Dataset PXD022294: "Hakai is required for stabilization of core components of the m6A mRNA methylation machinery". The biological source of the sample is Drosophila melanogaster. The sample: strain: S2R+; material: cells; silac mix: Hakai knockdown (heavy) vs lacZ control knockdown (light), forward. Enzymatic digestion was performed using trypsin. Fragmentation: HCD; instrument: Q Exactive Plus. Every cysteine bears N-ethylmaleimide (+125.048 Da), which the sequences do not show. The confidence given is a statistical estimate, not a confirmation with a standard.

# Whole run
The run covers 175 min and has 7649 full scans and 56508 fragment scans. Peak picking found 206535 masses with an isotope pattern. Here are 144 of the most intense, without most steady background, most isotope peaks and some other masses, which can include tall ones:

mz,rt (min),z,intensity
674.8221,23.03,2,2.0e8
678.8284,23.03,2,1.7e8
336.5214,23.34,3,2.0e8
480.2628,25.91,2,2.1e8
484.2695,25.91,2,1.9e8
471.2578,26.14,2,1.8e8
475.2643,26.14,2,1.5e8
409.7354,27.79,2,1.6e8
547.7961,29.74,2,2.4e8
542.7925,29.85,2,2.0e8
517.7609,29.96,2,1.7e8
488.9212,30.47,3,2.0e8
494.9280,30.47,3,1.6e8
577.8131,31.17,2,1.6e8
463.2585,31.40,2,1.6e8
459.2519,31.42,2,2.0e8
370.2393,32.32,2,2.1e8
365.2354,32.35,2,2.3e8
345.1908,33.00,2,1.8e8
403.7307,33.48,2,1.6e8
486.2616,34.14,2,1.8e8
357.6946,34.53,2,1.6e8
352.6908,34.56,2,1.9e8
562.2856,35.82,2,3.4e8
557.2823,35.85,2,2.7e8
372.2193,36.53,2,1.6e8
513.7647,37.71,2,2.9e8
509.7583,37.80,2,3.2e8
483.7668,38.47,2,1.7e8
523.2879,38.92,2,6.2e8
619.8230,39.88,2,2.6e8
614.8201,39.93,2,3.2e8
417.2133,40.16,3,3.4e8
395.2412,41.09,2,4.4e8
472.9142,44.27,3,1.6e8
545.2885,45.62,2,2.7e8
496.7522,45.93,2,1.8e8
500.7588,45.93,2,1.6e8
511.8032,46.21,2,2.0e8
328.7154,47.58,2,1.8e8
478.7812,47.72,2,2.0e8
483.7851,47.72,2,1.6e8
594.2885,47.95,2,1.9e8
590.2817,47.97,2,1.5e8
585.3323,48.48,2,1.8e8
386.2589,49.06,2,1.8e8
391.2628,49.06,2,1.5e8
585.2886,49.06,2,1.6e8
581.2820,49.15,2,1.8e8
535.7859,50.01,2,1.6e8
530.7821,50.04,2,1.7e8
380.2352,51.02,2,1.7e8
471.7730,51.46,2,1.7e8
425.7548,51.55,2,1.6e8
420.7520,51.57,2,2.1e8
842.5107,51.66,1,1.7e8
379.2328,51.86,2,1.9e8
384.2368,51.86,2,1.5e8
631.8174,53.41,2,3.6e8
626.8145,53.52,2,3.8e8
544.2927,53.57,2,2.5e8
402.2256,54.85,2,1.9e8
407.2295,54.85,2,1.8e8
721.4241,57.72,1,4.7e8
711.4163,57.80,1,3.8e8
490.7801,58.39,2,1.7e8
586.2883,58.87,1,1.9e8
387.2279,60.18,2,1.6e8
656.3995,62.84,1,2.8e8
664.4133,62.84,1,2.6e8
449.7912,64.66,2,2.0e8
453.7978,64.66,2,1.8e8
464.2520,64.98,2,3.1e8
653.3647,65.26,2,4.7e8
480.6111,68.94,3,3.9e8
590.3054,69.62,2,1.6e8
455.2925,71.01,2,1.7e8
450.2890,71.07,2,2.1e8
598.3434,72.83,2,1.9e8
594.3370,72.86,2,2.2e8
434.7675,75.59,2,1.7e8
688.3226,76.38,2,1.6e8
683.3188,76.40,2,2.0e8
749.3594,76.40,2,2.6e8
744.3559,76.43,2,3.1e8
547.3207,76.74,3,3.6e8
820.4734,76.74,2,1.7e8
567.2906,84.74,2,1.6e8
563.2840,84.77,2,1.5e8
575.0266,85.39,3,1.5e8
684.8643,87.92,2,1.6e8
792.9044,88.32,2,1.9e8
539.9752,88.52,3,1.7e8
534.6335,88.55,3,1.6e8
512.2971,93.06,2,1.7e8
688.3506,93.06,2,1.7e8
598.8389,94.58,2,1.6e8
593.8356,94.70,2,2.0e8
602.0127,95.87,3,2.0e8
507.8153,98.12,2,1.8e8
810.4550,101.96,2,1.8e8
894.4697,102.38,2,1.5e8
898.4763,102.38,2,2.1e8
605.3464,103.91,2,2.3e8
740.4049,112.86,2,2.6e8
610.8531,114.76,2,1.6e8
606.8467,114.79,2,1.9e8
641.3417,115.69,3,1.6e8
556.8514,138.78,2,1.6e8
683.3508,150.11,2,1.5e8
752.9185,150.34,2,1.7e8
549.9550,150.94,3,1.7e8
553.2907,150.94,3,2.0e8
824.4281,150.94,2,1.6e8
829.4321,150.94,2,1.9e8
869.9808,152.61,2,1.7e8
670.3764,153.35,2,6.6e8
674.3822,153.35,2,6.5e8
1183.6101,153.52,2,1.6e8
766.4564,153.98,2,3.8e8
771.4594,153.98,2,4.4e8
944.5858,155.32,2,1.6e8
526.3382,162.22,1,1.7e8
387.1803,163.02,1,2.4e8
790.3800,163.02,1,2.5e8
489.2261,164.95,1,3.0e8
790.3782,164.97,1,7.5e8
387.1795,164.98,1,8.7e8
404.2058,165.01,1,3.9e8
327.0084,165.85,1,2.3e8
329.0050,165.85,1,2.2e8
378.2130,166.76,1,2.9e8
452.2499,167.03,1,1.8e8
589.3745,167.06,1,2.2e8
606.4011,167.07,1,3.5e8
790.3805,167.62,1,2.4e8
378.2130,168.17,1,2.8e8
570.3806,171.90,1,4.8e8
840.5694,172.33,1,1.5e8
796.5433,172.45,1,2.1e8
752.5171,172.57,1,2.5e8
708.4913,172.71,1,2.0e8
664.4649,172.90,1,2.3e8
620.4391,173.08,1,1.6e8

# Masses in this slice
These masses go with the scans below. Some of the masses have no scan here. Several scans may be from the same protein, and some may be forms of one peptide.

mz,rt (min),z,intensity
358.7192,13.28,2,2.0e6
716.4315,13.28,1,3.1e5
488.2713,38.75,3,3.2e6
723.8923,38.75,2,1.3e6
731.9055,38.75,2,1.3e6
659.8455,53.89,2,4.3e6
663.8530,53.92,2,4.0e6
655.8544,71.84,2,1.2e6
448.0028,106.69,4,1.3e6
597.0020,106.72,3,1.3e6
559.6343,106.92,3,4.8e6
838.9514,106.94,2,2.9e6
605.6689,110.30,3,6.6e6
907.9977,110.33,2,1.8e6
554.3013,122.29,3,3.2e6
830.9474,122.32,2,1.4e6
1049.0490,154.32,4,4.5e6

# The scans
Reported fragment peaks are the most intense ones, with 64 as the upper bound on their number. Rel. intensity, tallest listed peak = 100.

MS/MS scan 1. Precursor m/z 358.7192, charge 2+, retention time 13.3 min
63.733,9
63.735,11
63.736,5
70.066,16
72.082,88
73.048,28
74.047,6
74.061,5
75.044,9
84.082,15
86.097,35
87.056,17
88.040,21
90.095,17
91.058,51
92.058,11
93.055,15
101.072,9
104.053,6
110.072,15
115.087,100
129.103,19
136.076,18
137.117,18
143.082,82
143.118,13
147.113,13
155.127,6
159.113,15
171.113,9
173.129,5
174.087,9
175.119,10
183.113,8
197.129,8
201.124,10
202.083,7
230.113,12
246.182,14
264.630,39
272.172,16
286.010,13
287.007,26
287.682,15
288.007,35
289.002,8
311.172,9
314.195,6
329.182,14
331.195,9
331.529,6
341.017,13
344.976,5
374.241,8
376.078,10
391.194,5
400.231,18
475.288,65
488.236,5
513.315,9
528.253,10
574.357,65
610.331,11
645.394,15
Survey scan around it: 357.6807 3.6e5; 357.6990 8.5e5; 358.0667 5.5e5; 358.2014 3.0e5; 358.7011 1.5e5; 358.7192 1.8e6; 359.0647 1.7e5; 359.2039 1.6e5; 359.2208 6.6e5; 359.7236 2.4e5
Peak labels:
a(2): 115.087
Imm-V: 72.082
b(2): 143.082
y(4): 475.288
y(5): 574.357
y(1)-18: 129.103
Imm-K-17: 84.082
y(6): 645.394
y(5)(2+): 287.682
y(2): 246.182
internal VTQ: 329.182
y(1): 147.113
Imm-Q: 101.072
internal VTQ-18: 311.172
y(3): 374.241
y(6)-18(2+): 314.195
Imm-T: 74.061
Candidate: AAVTQVK 95%
Protein: Ligatin (eIF2D, Q9GU72)

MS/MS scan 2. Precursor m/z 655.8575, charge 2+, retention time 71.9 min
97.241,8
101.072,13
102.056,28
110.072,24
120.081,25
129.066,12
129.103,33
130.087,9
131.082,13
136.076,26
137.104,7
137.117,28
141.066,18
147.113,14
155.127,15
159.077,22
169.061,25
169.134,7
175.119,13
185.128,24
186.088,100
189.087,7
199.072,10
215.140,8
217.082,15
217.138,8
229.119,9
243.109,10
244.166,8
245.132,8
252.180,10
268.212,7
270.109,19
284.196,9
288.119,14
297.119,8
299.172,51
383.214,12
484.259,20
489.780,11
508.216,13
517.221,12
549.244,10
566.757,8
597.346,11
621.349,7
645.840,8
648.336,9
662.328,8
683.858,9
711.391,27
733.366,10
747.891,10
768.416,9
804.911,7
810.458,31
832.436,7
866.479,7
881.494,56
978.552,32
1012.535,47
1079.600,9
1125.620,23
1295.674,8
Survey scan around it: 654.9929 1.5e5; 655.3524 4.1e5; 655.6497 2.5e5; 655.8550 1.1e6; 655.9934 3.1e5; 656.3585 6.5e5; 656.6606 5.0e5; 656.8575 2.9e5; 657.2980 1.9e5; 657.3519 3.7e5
Peak labels:
b(2): 186.088
y(8): 881.494
b(3): 299.172
y(9): 1012.535
y(7): 810.458
y(1)-18: 137.117
y(6): 711.391
b(2)-17: 169.061
y(10): 1125.620
y(4): 484.259
y(1): 155.127
Imm-Q: 101.072
y(3): 383.214
y(5): 597.346
Candidate: GQLMAVNLTNNK[Label:13C(6)15N(2)] 99%
Protein: Ligatin (eIF2D, Q9GU72)

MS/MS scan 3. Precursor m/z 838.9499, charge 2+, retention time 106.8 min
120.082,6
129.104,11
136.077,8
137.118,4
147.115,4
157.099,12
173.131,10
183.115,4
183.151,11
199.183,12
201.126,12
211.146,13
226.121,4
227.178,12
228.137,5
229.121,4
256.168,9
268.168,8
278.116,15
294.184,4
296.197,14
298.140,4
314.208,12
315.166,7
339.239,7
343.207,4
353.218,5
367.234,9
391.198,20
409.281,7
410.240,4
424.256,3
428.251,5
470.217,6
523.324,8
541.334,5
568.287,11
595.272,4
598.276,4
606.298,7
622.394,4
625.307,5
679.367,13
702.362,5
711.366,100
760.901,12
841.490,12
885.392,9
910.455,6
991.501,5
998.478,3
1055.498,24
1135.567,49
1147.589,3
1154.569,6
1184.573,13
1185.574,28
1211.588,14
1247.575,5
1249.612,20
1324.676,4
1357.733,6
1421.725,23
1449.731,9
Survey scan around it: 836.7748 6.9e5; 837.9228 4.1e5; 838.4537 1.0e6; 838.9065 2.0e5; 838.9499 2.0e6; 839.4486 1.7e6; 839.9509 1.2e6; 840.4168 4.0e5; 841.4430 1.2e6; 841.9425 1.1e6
Peak labels:
y(13)(2+): 711.366
y(9): 1055.498
y(13): 1421.725
y(11): 1211.588
internal VVP: 296.197
y(13)-64(2+): 679.367
internal PL: 211.146
internal LS: 201.126
y(14)(2+): 760.901
b(2): 157.099
a(2): 129.104
internal PL-28: 183.151
internal LS-28: 173.131
b(3): 256.168
y(7): 885.392
internal VPLG: 367.234
b(6): 523.324
Imm-Y: 136.077
internal PLG: 268.168
y(11)(2+): 606.298
internal VVPL: 409.281
Imm-F: 120.082
y(13)-64: 1357.733
y(10): 1154.569
y(13)-18(2+): 702.362
y(9)-64: 991.501
b(4): 353.218
y(2): 294.184
internal LS-18: 183.115
y(12): 1324.676
b(7): 622.394
y(1): 147.115
y(11)-64: 1147.589
internal PLGVG: 424.256
y(8): 998.478
Candidate: GVVPLGVGLSM[Oxidation]YGHFK 99%
Protein: Ligatin (eIF2D, Q9GU72)

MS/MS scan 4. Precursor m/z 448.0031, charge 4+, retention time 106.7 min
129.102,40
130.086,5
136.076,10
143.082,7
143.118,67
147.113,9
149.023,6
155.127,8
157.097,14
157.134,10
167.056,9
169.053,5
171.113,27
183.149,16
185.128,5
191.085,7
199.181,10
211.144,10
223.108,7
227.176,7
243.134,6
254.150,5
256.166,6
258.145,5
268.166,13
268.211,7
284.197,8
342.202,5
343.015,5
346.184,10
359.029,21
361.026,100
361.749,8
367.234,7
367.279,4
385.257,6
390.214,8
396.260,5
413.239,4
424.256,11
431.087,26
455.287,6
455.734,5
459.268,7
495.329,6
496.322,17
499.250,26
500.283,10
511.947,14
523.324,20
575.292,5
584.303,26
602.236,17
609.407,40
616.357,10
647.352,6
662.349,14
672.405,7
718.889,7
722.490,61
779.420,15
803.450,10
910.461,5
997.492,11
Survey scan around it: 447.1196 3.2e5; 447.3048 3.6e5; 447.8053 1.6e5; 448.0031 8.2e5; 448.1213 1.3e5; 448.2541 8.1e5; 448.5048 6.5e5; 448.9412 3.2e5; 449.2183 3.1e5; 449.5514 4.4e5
Compared with scan 3, the neutral mass is about 112.10 Da heavier. Recurring here: that scan's b(2), b(3), b(6) and y(1). Shifted by that mass, divided by the ion's charge: scan 3's y(7) to 997.492 (y(8) here), y(11)(2+) to 662.349 (y(12)(2+) here).
Peak labels:
a(2): 129.102
y(8)(2+): 499.250
y(10)(2+): 584.303
b(6): 523.324
y(6): 779.420
y(14)(3+): 511.947
b(2): 157.097
y(12)(2+): 662.349
internal PLG: 268.166
internal PLGVG: 424.256
y(8): 997.492
Imm-Y: 136.076
y(5): 616.357
y(1): 147.113
y(6)(2+): 390.214
y(13)(2+): 718.889
internal VPLG: 367.234
b(3): 256.166
a(6): 495.329
internal GLS: 258.145
y(1)-17: 130.086
y(7)(2+): 455.734
y(7): 910.461
y(10)-18(2+): 575.292
Candidate: GVVPLGVGLSMYGHFKK 99%
Protein: Ligatin (eIF2D, Q9GU72)

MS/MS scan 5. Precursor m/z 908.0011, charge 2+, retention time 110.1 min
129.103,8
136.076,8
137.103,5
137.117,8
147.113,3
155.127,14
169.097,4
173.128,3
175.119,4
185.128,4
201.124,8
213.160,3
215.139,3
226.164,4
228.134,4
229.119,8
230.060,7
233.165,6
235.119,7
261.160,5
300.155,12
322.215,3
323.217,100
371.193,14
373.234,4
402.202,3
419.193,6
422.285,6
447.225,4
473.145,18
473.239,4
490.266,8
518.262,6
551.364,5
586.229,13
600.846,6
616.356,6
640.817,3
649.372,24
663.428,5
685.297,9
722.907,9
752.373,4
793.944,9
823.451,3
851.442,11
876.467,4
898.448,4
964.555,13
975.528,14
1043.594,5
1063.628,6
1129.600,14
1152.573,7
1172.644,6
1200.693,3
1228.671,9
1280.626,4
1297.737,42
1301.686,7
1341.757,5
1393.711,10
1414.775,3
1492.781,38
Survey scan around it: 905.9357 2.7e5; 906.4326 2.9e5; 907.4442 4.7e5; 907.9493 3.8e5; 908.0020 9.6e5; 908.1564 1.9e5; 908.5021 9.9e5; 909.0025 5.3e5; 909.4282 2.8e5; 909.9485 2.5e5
Peak labels:
y(3): 323.217
y(12): 1297.737
b(14): 1492.781
y(12)(2+): 649.372
b(4): 371.193
y(1): 155.127
y(9): 964.555
b(3): 300.155
b(8): 851.442
b(13): 1393.711
y(13)(2+): 722.907
y(15)(2+): 793.944
y(1)-18: 137.117
a(5): 490.266
b(2): 229.119
a(2): 201.124
internal PH: 235.119
b(11): 1152.573
y(4): 422.285
y(10): 1063.628
b(5): 518.262
y(11)(2+): 600.846
internal EAAF: 419.193
y(6): 663.428
internal PA: 169.097
y(2): 226.164
b(12): 1280.626
b(7): 752.373
b(12)(2+): 640.817
internal LV: 213.160
a(8): 823.451
y(11): 1200.693
Candidate: VEAAFPHVSVDQLVPAK[Label:13C(6)15N(2)] 99%
Protein: Ligatin (eIF2D, Q9GU72)

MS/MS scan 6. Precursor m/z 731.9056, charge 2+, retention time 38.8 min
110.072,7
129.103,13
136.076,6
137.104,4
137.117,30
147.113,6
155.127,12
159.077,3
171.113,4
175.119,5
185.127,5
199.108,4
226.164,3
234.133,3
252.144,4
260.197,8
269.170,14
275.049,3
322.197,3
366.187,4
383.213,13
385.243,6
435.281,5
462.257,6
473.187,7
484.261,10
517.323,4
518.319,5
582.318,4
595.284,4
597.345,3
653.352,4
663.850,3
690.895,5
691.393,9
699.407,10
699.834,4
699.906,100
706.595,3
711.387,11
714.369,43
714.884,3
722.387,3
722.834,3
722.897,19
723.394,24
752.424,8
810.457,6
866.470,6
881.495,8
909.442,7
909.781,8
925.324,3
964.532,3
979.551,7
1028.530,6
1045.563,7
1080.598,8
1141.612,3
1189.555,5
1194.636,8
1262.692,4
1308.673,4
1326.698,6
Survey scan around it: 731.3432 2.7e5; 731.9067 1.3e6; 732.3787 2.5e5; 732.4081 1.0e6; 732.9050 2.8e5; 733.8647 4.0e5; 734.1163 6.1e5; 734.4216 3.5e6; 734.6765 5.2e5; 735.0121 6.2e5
Relative to scan 2, this peptide measures about 152.10 Da heavier. Shared peaks include scan 2's y(1), y(3), y(4), y(5), y(6), y(7) and y(8).
Peak labels:
precursor-64(2+): 699.906
y(1)-18: 137.117
precursor-17(2+): 723.394
precursor-18(2+): 722.897
y(2): 269.170
y(3): 383.213
y(1): 155.127
y(6): 711.387
y(4): 484.261
y(8): 881.495
b(10): 1080.598
b(11): 1194.636
b(7): 752.424
b(9): 979.551
y(7): 810.457
y(9): 1028.530
b(8): 866.470
y(12): 1326.698
b(4): 435.281
b(5)-64: 518.319
y(3)-17: 366.187
y(2)-17: 252.144
y(12)-64: 1262.692
b(12): 1308.673
b(5): 582.318
b(6): 653.352
y(10): 1141.612
y(5): 597.345
y(12)(2+): 663.850
y(9)-64: 964.532
b(3): 322.197
Candidate: K[Label:13C(6)15N(2)]GQLM[Oxidation]AVNLTNNK[Label:13C(6)15N(2)] 99%
Protein: Ligatin (eIF2D, Q9GU72)

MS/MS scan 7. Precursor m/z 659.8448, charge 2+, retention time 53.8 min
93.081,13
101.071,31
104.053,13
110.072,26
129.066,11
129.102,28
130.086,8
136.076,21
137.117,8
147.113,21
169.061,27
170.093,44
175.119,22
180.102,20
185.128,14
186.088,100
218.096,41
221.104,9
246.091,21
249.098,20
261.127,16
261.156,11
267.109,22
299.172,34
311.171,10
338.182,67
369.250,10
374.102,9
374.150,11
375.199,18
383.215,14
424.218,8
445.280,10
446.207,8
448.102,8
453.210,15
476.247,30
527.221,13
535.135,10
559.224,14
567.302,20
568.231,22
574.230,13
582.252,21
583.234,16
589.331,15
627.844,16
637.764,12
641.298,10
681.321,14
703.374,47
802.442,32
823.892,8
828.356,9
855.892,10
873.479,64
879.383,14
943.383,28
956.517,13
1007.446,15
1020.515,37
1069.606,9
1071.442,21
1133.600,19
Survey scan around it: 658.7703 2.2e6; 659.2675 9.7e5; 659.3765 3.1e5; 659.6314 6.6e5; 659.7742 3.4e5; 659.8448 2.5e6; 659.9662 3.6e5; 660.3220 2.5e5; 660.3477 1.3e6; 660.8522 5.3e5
Against scan 2, this peptide measures about 7.97 Da heavier. The peaks in common include scan 2's b(2) and b(3). Moved by the same mass: that scan's y(9) to 1020.515, y(10) to 1133.600.
Peak labels:
b(2): 186.088
y(8): 873.479
y(6): 703.374
y(9): 1020.515
b(3): 299.172
y(7): 802.442
Imm-Q: 101.071
y(4): 476.247
y(1)-18: 129.102
b(2)-17: 169.061
y(1): 147.113
y(10)(2+): 567.302
y(10): 1133.600
y(3): 375.199
precursor-64(2+): 627.844
y(5): 589.331
y(9)-64: 956.517
Imm-M: 104.053
y(2): 261.156
y(10)-64: 1069.606
y(1)-17: 130.086
b(4): 446.207
Candidate: GQLM[Oxidation]AVNLTNNK 99%
Protein: Ligatin (eIF2D, Q9GU72)

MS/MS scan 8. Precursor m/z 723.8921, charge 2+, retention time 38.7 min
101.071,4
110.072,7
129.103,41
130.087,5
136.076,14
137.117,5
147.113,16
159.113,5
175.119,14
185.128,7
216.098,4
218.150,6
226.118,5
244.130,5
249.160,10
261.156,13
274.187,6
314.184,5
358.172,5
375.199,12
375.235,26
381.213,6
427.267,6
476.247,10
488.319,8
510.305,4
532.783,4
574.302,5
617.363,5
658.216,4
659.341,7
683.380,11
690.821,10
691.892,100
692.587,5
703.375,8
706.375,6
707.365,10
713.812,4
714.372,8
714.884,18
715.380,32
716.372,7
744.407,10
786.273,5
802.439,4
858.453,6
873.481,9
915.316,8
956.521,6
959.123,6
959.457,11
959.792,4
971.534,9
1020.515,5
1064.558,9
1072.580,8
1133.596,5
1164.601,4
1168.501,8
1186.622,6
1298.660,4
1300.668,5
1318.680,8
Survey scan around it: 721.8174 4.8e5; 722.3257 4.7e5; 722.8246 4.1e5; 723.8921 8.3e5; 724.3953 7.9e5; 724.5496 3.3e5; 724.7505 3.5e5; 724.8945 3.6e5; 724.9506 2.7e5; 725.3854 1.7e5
Against scan 7, this peptide measures about 128.09 Da heavier. The peaks in common include that scan's y(2), y(3), y(4), y(6), y(7), y(8), y(9) and y(10). Shifted by that mass: scan 7's b(2) to 314.184 (b(3) here), b(3) to 427.267 (b(4) here), b(4) to 574.302 (b(5) here).
Peak labels:
precursor-64(2+): 691.892
y(1)-18: 129.103
precursor-17(2+): 715.380
precursor-18(2+): 714.884
y(1): 147.113
y(2): 261.156
y(3): 375.199
y(4): 476.247
b(7): 744.407
y(8): 873.481
b(9): 971.534
b(10): 1072.580
y(12): 1318.680
y(6): 703.375
b(4): 427.267
b(8): 858.453
y(9)-64: 956.521
b(11): 1186.622
y(3)-17: 358.172
y(1)-17: 130.087
y(10): 1133.596
b(3): 314.184
b(12): 1300.668
y(2)-17: 244.130
y(9): 1020.515
b(5): 574.302
b(5)-64: 510.305
Imm-Q: 101.071
y(7): 802.439
Candidate: KGQLM[Oxidation]AVNLTNNK 99%
Protein: Ligatin (eIF2D, Q9GU72)

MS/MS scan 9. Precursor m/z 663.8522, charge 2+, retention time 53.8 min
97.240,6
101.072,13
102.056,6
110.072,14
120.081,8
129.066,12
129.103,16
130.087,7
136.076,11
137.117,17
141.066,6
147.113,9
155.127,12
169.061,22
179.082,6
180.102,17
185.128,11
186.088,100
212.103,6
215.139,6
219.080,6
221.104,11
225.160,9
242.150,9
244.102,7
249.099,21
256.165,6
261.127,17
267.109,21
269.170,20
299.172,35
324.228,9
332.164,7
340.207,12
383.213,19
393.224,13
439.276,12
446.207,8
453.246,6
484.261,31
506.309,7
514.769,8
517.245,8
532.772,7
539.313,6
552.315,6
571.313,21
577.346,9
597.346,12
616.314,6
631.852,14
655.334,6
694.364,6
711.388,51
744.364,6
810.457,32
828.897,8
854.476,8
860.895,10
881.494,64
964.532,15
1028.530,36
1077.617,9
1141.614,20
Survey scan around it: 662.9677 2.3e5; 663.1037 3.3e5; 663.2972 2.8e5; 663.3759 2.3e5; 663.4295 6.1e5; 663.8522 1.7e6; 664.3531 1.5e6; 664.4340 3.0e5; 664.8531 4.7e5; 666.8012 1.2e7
Relative to scan 7, the neutral mass is about 8.01 Da heavier. The peaks in common include scan 7's b(2), b(3) and b(4). Shifted by that mass: that scan's y(1) to 155.127, y(2) to 269.170, y(3) to 383.213, y(4) to 484.261, y(5) to 597.346.
Peak labels:
b(2): 186.088
y(8): 881.494
y(6): 711.388
y(9): 1028.530
b(3): 299.172
y(7): 810.457
y(4): 484.261
b(2)-17: 169.061
y(10)(2+): 571.313
y(2): 269.170
y(10): 1141.614
y(3): 383.213
y(1)-18: 137.117
internal LM[Oxidation]: 261.127
y(9)-64: 964.532
precursor-64(2+): 631.852
Imm-Q: 101.072
y(5): 597.346
y(1): 155.127
internal QL: 242.150
y(10)-64: 1077.617
b(5): 517.245
b(4): 446.207
y(9)(2+): 514.769
internal LM[Oxidation]A: 332.164
b(6)-64: 552.315
y(10)-64(2+): 539.313
precursor-17(2+): 655.334
b(5)-64: 453.246
internal LT: 215.139
internal M[Oxidation]A: 219.080
b(6): 616.314
y(6)-17: 694.364
Candidate: GQLM[Oxidation]AVNLTNNK[Label:13C(6)15N(2)] 99%
Protein: Ligatin (eIF2D, Q9GU72)

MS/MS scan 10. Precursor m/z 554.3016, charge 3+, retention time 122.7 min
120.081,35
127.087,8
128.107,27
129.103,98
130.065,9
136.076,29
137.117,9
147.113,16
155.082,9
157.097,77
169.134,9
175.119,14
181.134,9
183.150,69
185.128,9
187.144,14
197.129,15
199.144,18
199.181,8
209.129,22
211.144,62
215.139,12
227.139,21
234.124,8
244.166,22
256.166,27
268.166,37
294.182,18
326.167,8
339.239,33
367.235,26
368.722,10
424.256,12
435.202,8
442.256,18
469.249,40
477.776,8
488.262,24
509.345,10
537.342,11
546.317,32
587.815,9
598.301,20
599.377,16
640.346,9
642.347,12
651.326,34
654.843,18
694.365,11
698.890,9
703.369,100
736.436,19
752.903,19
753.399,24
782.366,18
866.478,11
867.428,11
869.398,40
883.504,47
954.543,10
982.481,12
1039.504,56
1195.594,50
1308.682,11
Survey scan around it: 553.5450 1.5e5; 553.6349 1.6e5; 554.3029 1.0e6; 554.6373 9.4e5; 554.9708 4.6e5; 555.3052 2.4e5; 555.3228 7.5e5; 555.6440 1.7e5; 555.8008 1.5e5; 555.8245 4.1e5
Relative to scan 3, the neutral mass is about 16.00 Da lighter. Shared peaks include scan 3's b(2), b(3), y(1) and y(2). Shifted by that mass, divided by the ion's charge: that scan's y(7) to 869.398, y(8) to 982.481, y(9) to 1039.504, y(11) to 1195.594, y(11)(2+) to 598.301.
Peak labels:
y(13)(2+): 703.369
a(2): 129.103
b(2): 157.097
internal PL-28: 183.150
internal PL: 211.144
y(9): 1039.504
y(11): 1195.594
y(7): 869.398
y(13)(3+): 469.249
internal PLG: 268.166
Imm-F: 120.081
y(5): 651.326
Imm-Y: 136.076
b(3): 256.166
internal VPLG: 367.235
y(4): 488.262
y(14)(2+) M+1: 753.399
y(11)(2+): 598.301
y(14)(2+): 752.903
y(6): 782.366
y(12)(2+): 654.843
y(2): 294.182
internal VV: 199.144
y(1): 147.113
internal VP: 197.129
internal PLGVG: 424.256
y(8): 982.481
y(12): 1308.682
y(13)-18(2+): 694.365
internal PLGVGL: 537.342
internal VP-28: 169.134
y(7)(2+): 435.202
y(5)(2+): 326.167
Candidate: GVVPLGVGLSMYGHFK 99%
Protein: Ligatin (eIF2D, Q9GU72)

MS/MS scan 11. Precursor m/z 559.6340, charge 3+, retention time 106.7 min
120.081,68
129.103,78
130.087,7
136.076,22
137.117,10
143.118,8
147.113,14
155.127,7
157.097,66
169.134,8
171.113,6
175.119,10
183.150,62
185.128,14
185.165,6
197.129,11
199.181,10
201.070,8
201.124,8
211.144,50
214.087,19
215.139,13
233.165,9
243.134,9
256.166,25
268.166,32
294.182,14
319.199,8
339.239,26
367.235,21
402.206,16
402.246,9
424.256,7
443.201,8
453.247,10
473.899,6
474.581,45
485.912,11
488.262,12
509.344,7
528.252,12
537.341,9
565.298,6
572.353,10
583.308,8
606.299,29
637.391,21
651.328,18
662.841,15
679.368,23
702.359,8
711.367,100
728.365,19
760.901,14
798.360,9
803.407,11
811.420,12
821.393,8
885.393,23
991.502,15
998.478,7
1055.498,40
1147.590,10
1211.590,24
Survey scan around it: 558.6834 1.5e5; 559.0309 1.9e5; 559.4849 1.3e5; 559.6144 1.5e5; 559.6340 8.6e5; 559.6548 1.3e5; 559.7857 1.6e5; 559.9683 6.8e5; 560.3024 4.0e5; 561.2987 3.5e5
The same neutral mass as scan 3, at another charge and at about the same time. Recurring here: scan 3's y(2), y(7), y(8), y(9), y(11), y(11)(2+), y(13)(2+) and y(14)(2+).
Peak labels:
y(13)(2+): 711.367
a(2): 129.103
Imm-F: 120.081
b(2): 157.097
internal PL-28: 183.150
internal PL: 211.144
y(13)(3+): 474.581
y(9): 1055.498
internal PLG: 268.166
y(11)(2+): 606.299
b(3): 256.166
y(11): 1211.590
y(7): 885.393
y(13)-64(2+): 679.368
Imm-Y: 136.076
internal VPLG: 367.235
y(5): 651.328
y(12)(2+): 662.841
y(9)-64: 991.502
y(2): 294.182
y(1): 147.113
y(14)(2+): 760.901
y(9)(2+): 528.252
y(4): 488.262
internal VP: 197.129
y(11)-64: 1147.590
internal PLGVGL: 537.341
y(6): 798.360
internal LS: 201.124
internal VP-28: 169.134
y(7)-64: 821.393
internal LG-28: 143.118
y(7)(2+): 443.201
y(13)-18(2+): 702.359
internal PLGVG: 424.256
y(1)-17: 130.087
y(8): 998.478
internal LG: 171.113
Candidate: GVVPLGVGLSM[Oxidation]YGHFK 99%
Protein: Ligatin (eIF2D, Q9GU72)

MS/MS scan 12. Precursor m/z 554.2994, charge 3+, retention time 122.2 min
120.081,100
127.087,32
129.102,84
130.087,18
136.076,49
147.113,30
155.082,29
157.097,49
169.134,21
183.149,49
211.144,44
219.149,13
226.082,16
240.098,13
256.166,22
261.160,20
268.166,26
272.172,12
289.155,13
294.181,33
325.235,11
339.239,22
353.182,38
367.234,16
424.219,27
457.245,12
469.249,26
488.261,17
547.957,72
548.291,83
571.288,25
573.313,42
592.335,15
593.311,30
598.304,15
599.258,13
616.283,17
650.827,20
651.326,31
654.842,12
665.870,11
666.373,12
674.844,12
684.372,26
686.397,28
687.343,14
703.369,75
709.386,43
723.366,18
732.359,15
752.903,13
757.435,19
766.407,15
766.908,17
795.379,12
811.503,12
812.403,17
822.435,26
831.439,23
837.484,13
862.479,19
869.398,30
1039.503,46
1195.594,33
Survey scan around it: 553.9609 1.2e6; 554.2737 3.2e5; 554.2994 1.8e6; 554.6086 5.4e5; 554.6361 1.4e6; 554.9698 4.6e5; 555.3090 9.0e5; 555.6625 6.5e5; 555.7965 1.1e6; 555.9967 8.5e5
The same precursor as scan 10 and at about the same time. Recurring here: scan 10's y(7), y(9), y(11), y(11)(2+), y(12)(2+), y(13)(2+), y(13)(3+) and y(14)(2+).
Peak labels:
Imm-F: 120.081
a(2): 129.102
y(13)(2+): 703.369
b(2): 157.097
Imm-Y: 136.076
internal PL-28: 183.149
y(9): 1039.503
internal PL: 211.144
y(11): 1195.594
y(2): 294.181
y(5): 651.326
y(7): 869.398
y(1): 147.113
internal PLG: 268.166
y(13)(3+): 469.249
b(3): 256.166
y(1)-17: 130.087
y(4): 488.261
internal VPLG: 367.234
y(11)(2+): 598.304
y(14)(2+): 752.903
y(12)(2+): 654.842
Candidate: GVVPLGVGLSMYGHFK 90%
Protein: Ligatin (eIF2D, Q9GU72)

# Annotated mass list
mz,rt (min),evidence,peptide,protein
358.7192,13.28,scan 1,AAVTQVK,eIF2D
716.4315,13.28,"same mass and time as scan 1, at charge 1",AAVTQVK,eIF2D
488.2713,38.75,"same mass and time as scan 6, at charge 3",K[Label:13C(6)15N(2)]GQLM[Oxidation]AVNLTNNK[Label:13C(6)15N(2)],eIF2D
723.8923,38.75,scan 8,KGQLM[Oxidation]AVNLTNNK,eIF2D
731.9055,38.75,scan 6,K[Label:13C(6)15N(2)]GQLM[Oxidation]AVNLTNNK[Label:13C(6)15N(2)],eIF2D
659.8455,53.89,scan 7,GQLM[Oxidation]AVNLTNNK,eIF2D
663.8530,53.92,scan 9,GQLM[Oxidation]AVNLTNNK[Label:13C(6)15N(2)],eIF2D
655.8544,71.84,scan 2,GQLMAVNLTNNK[Label:13C(6)15N(2)],eIF2D
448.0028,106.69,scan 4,GVVPLGVGLSMYGHFKK,eIF2D
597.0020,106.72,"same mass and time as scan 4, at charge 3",GVVPLGVGLSMYGHFKK,eIF2D
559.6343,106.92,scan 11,GVVPLGVGLSM[Oxidation]YGHFK,eIF2D
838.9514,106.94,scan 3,GVVPLGVGLSM[Oxidation]YGHFK,eIF2D
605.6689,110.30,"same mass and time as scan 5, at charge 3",VEAAFPHVSVDQLVPAK[Label:13C(6)15N(2)],eIF2D
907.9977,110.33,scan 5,VEAAFPHVSVDQLVPAK[Label:13C(6)15N(2)],eIF2D
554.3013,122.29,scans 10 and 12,GVVPLGVGLSMYGHFK,eIF2D
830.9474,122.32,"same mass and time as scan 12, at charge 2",GVVPLGVGLSMYGHFK,eIF2D
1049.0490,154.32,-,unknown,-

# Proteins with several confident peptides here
- Scans 1, 2, 3, 4, 5, 6, 7, 8, 9, 10, 11 and 12: 6 peptides of Ligatin (eIF2D, Q9GU72). These scans cover residues 26-49 and 114-142 of its 563 residues.